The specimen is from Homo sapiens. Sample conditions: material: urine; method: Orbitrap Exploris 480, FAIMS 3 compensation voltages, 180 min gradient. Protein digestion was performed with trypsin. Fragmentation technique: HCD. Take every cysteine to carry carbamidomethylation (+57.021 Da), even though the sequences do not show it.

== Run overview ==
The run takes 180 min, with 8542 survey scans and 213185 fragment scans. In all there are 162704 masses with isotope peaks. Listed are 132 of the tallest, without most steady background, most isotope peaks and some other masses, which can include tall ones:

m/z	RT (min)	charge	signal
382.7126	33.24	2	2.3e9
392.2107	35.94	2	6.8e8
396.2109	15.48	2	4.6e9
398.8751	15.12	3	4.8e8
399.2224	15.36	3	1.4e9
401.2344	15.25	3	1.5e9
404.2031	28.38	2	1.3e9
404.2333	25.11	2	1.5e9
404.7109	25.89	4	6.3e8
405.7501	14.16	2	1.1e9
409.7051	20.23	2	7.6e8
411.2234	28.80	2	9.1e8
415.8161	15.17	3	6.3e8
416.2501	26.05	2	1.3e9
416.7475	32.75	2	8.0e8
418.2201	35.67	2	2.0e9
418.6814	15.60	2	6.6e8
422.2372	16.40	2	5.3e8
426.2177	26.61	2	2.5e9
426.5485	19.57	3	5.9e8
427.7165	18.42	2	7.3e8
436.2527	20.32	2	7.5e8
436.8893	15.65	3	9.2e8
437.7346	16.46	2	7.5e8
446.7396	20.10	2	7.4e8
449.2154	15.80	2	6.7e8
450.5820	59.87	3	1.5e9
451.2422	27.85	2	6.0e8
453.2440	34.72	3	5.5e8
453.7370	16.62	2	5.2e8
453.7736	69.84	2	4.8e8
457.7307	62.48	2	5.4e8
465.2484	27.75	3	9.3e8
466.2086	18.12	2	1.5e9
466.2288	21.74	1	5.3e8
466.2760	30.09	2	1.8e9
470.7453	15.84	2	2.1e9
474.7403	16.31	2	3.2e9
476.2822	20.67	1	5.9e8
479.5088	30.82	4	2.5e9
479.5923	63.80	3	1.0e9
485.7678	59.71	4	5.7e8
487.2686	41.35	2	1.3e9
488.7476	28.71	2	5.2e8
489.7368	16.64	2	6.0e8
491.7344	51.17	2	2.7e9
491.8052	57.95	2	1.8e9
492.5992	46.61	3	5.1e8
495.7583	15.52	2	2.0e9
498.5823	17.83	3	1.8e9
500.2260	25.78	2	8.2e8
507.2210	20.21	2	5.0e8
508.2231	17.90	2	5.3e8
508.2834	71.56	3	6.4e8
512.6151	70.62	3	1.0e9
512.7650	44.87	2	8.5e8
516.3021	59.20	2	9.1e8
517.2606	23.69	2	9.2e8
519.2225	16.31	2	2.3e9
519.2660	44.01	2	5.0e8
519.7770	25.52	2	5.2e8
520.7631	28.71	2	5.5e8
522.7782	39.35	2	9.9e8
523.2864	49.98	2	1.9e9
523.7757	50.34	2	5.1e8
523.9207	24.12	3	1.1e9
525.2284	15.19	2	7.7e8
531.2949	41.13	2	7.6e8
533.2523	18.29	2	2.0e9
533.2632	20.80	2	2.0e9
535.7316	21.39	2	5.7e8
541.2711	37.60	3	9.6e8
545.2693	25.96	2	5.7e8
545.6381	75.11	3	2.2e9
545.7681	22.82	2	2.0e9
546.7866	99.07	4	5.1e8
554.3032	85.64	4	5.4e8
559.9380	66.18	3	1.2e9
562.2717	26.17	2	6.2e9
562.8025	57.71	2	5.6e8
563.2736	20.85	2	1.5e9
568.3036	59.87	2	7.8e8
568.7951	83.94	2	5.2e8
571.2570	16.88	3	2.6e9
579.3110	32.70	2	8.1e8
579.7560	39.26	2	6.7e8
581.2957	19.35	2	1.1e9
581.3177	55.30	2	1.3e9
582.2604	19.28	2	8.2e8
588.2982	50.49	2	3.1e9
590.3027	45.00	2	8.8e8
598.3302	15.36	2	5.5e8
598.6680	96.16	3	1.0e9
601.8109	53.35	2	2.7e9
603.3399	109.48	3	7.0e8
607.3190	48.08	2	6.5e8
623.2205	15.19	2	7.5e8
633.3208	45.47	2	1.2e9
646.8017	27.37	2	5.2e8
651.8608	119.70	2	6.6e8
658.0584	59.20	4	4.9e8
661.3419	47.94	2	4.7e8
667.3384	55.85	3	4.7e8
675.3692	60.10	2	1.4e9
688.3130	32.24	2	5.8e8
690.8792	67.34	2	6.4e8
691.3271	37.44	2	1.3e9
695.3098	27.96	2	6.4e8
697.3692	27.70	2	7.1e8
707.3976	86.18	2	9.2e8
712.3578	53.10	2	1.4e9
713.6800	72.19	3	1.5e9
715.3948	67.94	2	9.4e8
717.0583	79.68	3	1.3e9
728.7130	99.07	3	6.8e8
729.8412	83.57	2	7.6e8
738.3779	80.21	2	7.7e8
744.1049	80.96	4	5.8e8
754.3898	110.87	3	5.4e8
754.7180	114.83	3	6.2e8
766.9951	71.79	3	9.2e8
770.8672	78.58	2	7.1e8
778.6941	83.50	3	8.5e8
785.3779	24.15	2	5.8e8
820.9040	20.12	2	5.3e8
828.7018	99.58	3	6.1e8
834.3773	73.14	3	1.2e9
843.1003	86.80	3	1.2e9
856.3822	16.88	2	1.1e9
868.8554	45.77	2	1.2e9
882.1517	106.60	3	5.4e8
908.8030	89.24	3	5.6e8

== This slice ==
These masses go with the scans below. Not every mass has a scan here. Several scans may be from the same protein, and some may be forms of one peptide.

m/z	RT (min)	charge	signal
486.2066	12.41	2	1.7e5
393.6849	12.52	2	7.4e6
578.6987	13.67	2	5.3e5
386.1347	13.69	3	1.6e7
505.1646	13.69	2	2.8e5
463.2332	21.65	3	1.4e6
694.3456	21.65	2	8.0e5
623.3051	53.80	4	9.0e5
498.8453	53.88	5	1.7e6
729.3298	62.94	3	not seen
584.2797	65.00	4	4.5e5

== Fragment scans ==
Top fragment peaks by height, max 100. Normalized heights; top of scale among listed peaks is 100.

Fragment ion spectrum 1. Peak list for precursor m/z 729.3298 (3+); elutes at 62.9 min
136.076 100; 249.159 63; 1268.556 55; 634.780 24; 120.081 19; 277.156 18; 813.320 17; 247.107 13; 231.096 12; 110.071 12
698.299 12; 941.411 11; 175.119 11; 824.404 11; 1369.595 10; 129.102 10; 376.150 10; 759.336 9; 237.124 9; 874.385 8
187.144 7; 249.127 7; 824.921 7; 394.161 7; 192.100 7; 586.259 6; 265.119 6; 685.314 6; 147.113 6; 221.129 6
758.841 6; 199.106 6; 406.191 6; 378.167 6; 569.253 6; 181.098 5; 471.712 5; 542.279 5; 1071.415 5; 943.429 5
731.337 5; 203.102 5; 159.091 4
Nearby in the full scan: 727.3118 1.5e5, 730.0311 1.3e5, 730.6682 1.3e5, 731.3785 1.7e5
Ion assignments: 136.076: imm. Y; 249.159: a2; 1268.556: y10; 634.780: y10 2+; 120.081: imm. F; 277.156: b2; 813.320: y6; 247.107: internal YT-H2O; 231.096: internal TE; 698.299: y5; 941.411: y7; 175.119: y1; 1369.595: y11; 376.150: internal YTE-H2O; 237.124: internal YT-CO; 394.161: internal YTE; 586.259: y9 2+; 265.119: internal YT; 685.314: y11 2+; 758.841: y12 2+; 199.106: internal TP; 406.191: y3; 378.167: internal TEF; 569.253: y4; 181.098: internal TP-H2O; 203.102: internal TE-CO
Best hit: LYYTEFTPTEKDEYACR
Estimated confidence: confident, 99%
Source protein: Beta-2-microglobulin (B2M, P61769)

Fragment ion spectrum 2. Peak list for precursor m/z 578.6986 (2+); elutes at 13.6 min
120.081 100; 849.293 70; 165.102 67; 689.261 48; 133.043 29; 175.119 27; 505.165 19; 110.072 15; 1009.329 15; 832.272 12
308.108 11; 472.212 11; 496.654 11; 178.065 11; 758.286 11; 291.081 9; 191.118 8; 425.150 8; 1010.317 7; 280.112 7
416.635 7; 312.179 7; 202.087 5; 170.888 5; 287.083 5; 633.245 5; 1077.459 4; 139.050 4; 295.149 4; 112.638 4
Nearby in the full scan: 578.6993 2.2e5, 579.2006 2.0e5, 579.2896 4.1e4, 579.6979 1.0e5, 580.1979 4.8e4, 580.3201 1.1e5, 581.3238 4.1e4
Ion assignments: 120.081: imm. F; 849.293: y6; 689.261: y5; 133.043: imm. C(cam); 175.119: y1; 505.165: y7 2+; 110.072: imm. H; 1009.329: y7; 832.272: y6-NH3; 308.108: b2; 472.212: y3; 496.654: y7-NH3 2+; 425.150: y6 2+; 280.112: a2; 416.635: y6-NH3 2+; 312.179: y2; 295.149: y2-NH3
Best hit: FCCGCCHR
Estimated confidence: confident, 99%
Source protein: Hepcidin (HAMP, P81172)

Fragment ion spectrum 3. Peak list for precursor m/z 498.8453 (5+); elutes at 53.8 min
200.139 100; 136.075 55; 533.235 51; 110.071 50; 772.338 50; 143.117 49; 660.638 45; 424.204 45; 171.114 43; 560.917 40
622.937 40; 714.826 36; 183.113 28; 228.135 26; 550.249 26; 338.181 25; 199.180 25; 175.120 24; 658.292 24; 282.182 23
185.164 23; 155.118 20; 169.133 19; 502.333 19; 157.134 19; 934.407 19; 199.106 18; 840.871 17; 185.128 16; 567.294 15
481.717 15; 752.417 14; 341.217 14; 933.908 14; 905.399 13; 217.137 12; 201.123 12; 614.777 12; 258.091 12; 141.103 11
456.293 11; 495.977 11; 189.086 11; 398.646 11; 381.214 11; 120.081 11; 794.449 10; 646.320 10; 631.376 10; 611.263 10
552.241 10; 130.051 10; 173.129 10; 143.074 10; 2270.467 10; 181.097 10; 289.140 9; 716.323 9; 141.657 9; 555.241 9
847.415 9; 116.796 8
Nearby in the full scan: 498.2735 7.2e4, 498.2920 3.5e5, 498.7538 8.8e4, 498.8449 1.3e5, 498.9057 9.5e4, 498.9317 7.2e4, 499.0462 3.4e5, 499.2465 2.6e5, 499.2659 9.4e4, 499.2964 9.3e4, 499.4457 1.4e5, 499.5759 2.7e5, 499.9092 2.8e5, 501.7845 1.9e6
Ion assignments: 200.139: a2; 110.071: imm. H; 772.338: y13 2+; 143.117: internal AV-CO; 660.638: y17 3+; 424.204: y7 2+; 171.114: internal AV; 560.917: y14 3+; 622.937: y16 3+; 714.826: y12 2+; 183.113: internal LS-H2O; 228.135: b2; 550.249: y9 2+; 338.181: y5 2+; 175.120: y1; 658.292: y11 2+; 157.134: internal IA-CO; 934.407: y16 2+ isotope; 840.871: y14 2+; 185.128: internal IA; 481.717: y8 2+; 341.217: b3; 933.908: y16 2+; 905.399: y15 2+; 201.123: internal LS; 614.777: y10 2+; 173.129: internal LS-CO; 847.415: y7
Best hit: NLIAVLGEHDLSEHDGDEQSRR
Estimated confidence: confident, 99%
Source protein: Coagulation factor VII (F7, P08709)

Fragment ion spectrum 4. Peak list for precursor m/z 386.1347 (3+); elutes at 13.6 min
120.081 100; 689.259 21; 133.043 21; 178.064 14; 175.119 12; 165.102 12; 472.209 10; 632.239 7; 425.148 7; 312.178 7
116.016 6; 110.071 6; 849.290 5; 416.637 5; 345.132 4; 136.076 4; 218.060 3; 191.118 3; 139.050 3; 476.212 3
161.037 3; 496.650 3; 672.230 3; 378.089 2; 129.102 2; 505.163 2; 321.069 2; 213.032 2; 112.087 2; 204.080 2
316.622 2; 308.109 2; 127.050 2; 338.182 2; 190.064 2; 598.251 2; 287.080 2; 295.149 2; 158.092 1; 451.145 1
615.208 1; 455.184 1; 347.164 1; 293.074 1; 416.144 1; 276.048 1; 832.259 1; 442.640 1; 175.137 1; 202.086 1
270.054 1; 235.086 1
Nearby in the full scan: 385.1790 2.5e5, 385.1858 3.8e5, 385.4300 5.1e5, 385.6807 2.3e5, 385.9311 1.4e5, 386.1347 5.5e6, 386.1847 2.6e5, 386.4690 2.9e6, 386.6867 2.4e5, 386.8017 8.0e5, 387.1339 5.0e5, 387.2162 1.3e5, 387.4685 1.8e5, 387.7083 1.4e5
The same neutral mass as scan 2, in a different charge state and at about the same time. The peaks in common include that scan's b2, y1, y2, y3, y5, y6, y6 2+ and y7 2+.
Ion assignments: 120.081: imm. F; 689.259: y5; 133.043: imm. C(cam); 175.119: y1; 472.209: y3; 632.239: y4; 425.148: y6 2+; 312.178: y2; 110.071: imm. H; 849.290: y6; 416.637: y6-NH3 2+; 345.132: y5 2+; 218.060: internal CG; 496.650: y7-NH3 2+; 672.230: y5-NH3; 378.089: internal CCG; 505.163: y7 2+; 321.069: internal CC; 112.087: imm. R-NH3; 316.622: y4 2+; 308.109: b2; 190.064: internal CG-CO; 295.149: y2-NH3; 158.092: y1-NH3; 615.208: y4-NH3; 455.184: y3-NH3; 293.074: internal CC-CO; 832.259: y6-NH3
Best hit: FCCGCCHR
Estimated confidence: confident, 99%
Source protein: Hepcidin (HAMP, P81172)

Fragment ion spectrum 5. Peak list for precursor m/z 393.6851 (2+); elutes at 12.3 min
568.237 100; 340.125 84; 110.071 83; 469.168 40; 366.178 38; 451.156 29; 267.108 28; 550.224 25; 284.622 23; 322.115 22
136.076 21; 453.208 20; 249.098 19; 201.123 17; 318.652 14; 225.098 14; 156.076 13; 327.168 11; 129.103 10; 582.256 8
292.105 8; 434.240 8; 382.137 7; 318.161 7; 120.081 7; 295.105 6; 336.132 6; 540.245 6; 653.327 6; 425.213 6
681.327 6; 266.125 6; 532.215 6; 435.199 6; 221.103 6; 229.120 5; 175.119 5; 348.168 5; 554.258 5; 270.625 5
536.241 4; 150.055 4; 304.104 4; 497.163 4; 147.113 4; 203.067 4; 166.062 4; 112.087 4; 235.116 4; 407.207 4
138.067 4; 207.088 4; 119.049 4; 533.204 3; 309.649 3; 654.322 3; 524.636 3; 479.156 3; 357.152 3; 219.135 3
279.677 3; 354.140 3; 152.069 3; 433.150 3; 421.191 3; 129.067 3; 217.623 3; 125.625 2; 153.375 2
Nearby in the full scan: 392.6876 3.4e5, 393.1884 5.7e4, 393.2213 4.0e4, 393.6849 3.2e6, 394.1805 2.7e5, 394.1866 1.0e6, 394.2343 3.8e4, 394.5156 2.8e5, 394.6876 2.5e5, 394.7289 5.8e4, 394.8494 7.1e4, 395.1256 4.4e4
Ion assignments: 568.237: b5; 340.125: internal HSD; 110.071: imm. H; 469.168: internal EHSD; 366.178: b3; 267.108: internal EH; 550.224: b5-H2O; 284.622: b5 2+; 322.115: internal HSD-H2O; 453.208: b4; 249.098: internal EH-H2O; 201.123: a2; 225.098: internal HS; 336.132: internal EHS-H2O; 540.245: y5-H2O; 653.327: a6; 425.213: a4; 681.327: b6; 435.199: b4-H2O; 229.120: b2; 348.168: b3-H2O; 270.625: y5-H2O 2+; 203.067: internal SD; 207.088: internal HS-H2O; 219.135: y2; 354.140: internal EHS; 421.191: y4
Best hit: VEHSDLS
Estimated confidence: probable, 85%
Could also be: none of these, unlikely, 15%
Source protein: Beta-2-microglobulin (B2M, P61769)

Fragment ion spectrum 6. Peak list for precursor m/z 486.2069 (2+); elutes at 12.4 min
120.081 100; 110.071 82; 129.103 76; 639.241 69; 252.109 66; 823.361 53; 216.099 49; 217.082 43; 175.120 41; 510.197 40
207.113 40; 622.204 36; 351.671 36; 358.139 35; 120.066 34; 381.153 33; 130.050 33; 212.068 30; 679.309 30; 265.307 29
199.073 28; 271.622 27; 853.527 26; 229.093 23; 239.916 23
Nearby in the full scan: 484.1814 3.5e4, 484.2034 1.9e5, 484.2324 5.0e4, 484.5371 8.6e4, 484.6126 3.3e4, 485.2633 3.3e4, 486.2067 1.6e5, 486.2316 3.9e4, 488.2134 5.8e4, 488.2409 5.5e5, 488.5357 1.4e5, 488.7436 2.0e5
Ion assignments: 110.071: imm. H; 639.241: b5; 252.109: b2; 216.099: y2-H2O; 217.082: y2-NH3; 510.197: b4; 622.204: b5-NH3; 120.066: y1; 381.153: b3
Best hit: NHEEEVNT
Estimated confidence: confident, 99%
Source protein: Keratin, type I cuticular Ha4 (KRT34, O76011) (or a close relative), a common contaminant

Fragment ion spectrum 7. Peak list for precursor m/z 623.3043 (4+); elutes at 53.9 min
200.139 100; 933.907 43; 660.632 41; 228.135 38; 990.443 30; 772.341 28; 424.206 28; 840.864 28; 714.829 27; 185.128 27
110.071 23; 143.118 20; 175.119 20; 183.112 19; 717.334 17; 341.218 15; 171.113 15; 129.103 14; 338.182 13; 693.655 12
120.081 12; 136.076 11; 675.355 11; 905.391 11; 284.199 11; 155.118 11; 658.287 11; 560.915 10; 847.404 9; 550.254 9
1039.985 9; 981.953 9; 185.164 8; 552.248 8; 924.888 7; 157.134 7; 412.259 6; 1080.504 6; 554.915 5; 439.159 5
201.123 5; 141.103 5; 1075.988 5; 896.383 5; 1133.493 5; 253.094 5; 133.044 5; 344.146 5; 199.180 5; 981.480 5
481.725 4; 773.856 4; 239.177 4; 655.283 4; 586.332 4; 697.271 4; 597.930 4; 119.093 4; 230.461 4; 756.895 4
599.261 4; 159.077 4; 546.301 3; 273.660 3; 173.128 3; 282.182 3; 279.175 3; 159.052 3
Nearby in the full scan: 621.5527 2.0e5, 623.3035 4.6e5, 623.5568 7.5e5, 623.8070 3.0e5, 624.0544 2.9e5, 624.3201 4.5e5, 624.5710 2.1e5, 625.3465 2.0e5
The same neutral mass as scan 3, in a different charge state and at about the same time. The peaks in common include scan 3's y11 2+, y12 2+, y13 2+, y14 2+, y14 3+, y15 2+, y16 2+ and y17 3+.
Ion assignments: 200.139: a2; 933.907: y16 2+; 660.632: y17 3+; 228.135: b2; 990.443: y17 2+; 772.341: y13 2+; 424.206: y7 2+; 840.864: y14 2+; 714.829: y12 2+; 185.128: internal IA; 110.071: imm. H; 143.118: internal AV-CO; 175.119: y1; 183.112: internal LS-H2O; 717.334: y19 3+; 341.218: b3; 171.113: internal AV; 338.182: y5 2+; 693.655: y18 3+; 675.355: y5; 905.391: y15 2+; 284.199: internal IAV; 658.287: y11 2+; 560.915: y14 3+; 847.404: y7; 550.254: y9 2+; 1039.985: y18 2+; 924.888: y16-H2O 2+; 157.134: internal IA-CO; 412.259: b4; 1080.504: b20 2+; 439.159: internal GEHD; 201.123: internal LS; 896.383: y15-H2O 2+; 253.094: internal HD; 481.725: y8 2+; 273.660: y4 2+; 173.128: internal LS-CO
Best hit: NLIAVLGEHDLSEHDGDEQSRR
Estimated confidence: confident, 99%
Source protein: Coagulation factor VII (F7, P08709)

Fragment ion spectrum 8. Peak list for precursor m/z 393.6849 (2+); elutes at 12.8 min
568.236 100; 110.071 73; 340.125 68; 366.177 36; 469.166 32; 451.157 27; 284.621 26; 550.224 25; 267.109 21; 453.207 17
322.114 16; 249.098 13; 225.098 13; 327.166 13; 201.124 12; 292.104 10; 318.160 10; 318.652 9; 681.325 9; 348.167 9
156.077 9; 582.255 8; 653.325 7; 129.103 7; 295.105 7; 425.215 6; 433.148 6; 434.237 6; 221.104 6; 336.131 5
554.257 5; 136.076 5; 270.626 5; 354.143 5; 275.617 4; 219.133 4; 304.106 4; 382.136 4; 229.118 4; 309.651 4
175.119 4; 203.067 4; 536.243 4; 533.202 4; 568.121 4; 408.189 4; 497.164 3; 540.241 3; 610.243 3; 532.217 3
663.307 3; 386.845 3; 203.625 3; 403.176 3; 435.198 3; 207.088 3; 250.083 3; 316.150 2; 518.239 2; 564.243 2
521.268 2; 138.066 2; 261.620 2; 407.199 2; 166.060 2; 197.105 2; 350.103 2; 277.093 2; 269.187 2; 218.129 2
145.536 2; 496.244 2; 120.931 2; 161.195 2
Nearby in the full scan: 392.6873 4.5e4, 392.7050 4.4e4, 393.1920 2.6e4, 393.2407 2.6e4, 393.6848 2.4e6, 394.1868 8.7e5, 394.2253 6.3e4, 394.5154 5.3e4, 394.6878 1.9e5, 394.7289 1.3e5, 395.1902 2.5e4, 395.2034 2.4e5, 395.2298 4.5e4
The same precursor as scan 5. The peaks in common include scan 5's b2, b3, b4, b5, b5 2+, b6 and y2.
Ion assignments: 568.236: b5; 110.071: imm. H; 340.125: internal HSD; 366.177: b3; 469.166: internal EHSD; 284.621: b5 2+; 550.224: b5-H2O; 267.109: internal EH; 453.207: b4; 322.114: internal HSD-H2O; 249.098: internal EH-H2O; 225.098: internal HS; 201.124: a2; 681.325: b6; 348.167: b3-H2O; 653.325: a6; 425.215: a4; 336.131: internal EHS-H2O; 270.626: y5-H2O 2+; 354.143: internal EHS; 275.617: b5-H2O 2+; 219.133: y2; 229.118: b2; 203.067: internal SD; 540.241: y5-H2O; 663.307: b6-H2O; 435.198: b4-H2O; 207.088: internal HS-H2O; 316.150: y3-H2O; 197.105: internal HS-CO
Best hit: VEHSDLS
Estimated confidence: probable, 90%
Source protein: Beta-2-microglobulin (B2M, P61769)

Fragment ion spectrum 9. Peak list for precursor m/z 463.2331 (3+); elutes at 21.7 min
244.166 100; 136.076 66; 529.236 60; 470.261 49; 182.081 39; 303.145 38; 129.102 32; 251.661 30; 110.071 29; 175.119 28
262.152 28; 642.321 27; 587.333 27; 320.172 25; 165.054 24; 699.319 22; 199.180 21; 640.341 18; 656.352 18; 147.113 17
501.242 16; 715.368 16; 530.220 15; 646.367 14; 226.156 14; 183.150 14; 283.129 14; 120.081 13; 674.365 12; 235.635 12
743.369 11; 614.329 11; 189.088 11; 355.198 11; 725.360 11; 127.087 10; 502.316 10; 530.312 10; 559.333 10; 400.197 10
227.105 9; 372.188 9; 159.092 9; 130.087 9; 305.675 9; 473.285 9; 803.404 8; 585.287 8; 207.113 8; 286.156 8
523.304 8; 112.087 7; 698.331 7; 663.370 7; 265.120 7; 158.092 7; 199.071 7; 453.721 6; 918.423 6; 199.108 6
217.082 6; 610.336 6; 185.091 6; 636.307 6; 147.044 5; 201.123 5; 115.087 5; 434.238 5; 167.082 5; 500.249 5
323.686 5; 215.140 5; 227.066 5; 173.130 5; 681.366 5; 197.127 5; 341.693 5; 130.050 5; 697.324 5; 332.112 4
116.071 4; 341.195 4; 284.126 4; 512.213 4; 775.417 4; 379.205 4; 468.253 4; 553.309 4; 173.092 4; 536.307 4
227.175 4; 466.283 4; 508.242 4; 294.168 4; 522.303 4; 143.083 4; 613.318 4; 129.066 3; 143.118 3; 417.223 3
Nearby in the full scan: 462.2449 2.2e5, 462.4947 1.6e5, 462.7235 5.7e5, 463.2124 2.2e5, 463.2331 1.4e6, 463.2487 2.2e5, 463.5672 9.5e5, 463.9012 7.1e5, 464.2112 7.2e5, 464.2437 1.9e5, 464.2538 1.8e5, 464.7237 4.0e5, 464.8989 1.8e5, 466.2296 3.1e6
Ion assignments: 244.166: y2; 136.076: imm. Y; 470.261: y4; 303.145: b2-NH3; 129.102: y1-H2O; 587.333: b5; 320.172: b2; 656.352: b6-H2O; 147.113: y1; 646.367: a6; 226.156: y2-H2O; 674.365: b6; 235.635: y4 2+; 355.198: y3-H2O; 502.316: a4; 530.312: b4; 559.333: a5; 400.197: b3-NH3; 130.087: y1-NH3; 803.404: b7; 585.287: y5; 112.087: imm. R-NH3; 918.423: b8; 508.242: b9 2+; 294.168: b5 2+; 417.223: b3
Best hit: YRPLGSEDPEPK
Estimated confidence: confident, 99%
Source protein: Receptor-type tyrosine-protein phosphatase S (PTPRS, Q13332)

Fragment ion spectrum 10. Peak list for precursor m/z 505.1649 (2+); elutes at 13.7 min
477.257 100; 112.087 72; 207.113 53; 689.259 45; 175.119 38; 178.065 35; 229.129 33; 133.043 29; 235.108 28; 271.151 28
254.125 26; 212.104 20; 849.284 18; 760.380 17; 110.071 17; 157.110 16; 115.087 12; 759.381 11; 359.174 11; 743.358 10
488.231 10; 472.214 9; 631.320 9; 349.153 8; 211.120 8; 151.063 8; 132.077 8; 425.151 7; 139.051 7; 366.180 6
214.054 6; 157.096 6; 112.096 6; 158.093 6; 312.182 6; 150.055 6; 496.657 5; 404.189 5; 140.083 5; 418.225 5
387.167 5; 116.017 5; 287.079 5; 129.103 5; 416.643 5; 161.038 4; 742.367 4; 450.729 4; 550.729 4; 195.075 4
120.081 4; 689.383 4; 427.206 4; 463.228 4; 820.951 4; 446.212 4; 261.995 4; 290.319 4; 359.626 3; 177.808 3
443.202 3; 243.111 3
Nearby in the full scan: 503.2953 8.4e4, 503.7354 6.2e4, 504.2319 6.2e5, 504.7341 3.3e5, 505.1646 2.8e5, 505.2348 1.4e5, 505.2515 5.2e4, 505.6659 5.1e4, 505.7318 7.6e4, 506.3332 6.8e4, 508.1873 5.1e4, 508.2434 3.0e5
Compared with scan 4, the neutral mass is about 147.07 Da lighter. The two peak together, so the shorter may have broken off the longer in the ion source. The peaks in common include that scan's y1, y2, y3, y5, y6 and y6 2+.
Ion assignments: 112.087: imm. R-NH3; 689.259: y5; 175.119: y1; 133.043: a1; 849.284: y6; 110.071: imm. H; 157.110: y1-H2O; 472.214: y3; 425.151: y6 2+; 158.093: y1-NH3; 312.182: y2; 496.657: parent-NH3 2+; 416.643: y6-NH3 2+
Best hit: CCGCCHR
Estimated confidence: confident, 98%
Source protein: Hepcidin (HAMP, P81172)

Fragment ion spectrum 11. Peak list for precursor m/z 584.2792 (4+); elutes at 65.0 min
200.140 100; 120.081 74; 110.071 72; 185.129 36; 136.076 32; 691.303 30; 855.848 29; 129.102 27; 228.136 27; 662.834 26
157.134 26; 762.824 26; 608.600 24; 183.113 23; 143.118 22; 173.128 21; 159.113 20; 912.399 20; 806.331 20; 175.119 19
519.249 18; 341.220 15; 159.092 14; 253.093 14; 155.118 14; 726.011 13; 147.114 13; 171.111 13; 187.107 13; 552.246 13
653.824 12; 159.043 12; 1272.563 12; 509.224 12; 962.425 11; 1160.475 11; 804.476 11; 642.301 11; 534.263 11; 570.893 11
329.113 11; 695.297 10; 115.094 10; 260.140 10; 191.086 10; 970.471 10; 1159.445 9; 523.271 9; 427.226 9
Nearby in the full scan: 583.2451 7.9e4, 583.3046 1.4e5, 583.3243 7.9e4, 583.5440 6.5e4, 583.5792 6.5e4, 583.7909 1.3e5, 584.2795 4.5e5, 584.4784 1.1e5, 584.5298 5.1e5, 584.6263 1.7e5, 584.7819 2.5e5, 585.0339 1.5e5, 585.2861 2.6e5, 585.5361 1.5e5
Against scan 7, the neutral mass is about 156.10 Da lighter. Shared peaks include that scan's b2, b3 and y1. Shifted by that mass, divided by the ion's charge: scan 7's y5 to 519.249 (y4 here), y7 to 691.303 (y6 here), y14 2+ to 762.824 (y13 2+ here), y16 2+ to 855.848 (y15 2+ here), y17 2+ to 912.399 (y16 2+ here).
Ion assignments: 200.140: a2; 110.071: imm. H; 185.129: internal IA; 691.303: y6; 855.848: y15 2+; 228.136: b2; 157.134: internal IA-CO; 762.824: y13 2+; 608.600: y16 3+; 912.399: y16 2+; 806.331: y7; 175.119: y1; 519.249: y4; 341.220: b3; 253.093: internal HD; 1272.563: y11; 1159.445: y10; 523.271: b10-NH3 2+
Best hit: NLIAVLGEHDLSEHDGDEQSR
Estimated confidence: confident, 99%
Source protein: Coagulation factor VII (F7, P08709)

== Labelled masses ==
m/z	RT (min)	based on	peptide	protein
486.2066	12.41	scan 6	NHEEEVNT	KRT34 (or a close relative), a contaminant
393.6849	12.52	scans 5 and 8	VEHSDLS	B2M
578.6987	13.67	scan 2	FCCGCCHR	HAMP
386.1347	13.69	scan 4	FCCGCCHR	HAMP
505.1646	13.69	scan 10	CCGCCHR	HAMP
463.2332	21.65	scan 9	YRPLGSEDPEPK	PTPRS
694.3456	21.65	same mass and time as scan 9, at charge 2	YRPLGSEDPEPK	PTPRS
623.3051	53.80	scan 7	NLIAVLGEHDLSEHDGDEQSRR	F7
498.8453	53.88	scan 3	NLIAVLGEHDLSEHDGDEQSRR	F7
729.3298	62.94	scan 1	LYYTEFTPTEKDEYACR	B2M
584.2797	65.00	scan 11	NLIAVLGEHDLSEHDGDEQSR	F7

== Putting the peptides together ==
- Scans 1, 5 and 8: 2 peptides of Beta-2-microglobulin (B2M, P61769). These scans cover residues 69-75 and 85-101 of its 119 residues.
- Scans 2, 4 and 10: 2 peptides of Hepcidin (HAMP, P81172). These scans cover residues 68-75 of its 84 residues.
- Scans 3, 7 and 11: 2 peptides of Coagulation factor VII (F7, P08709). These scans cover residues 263-284 of its 466 residues.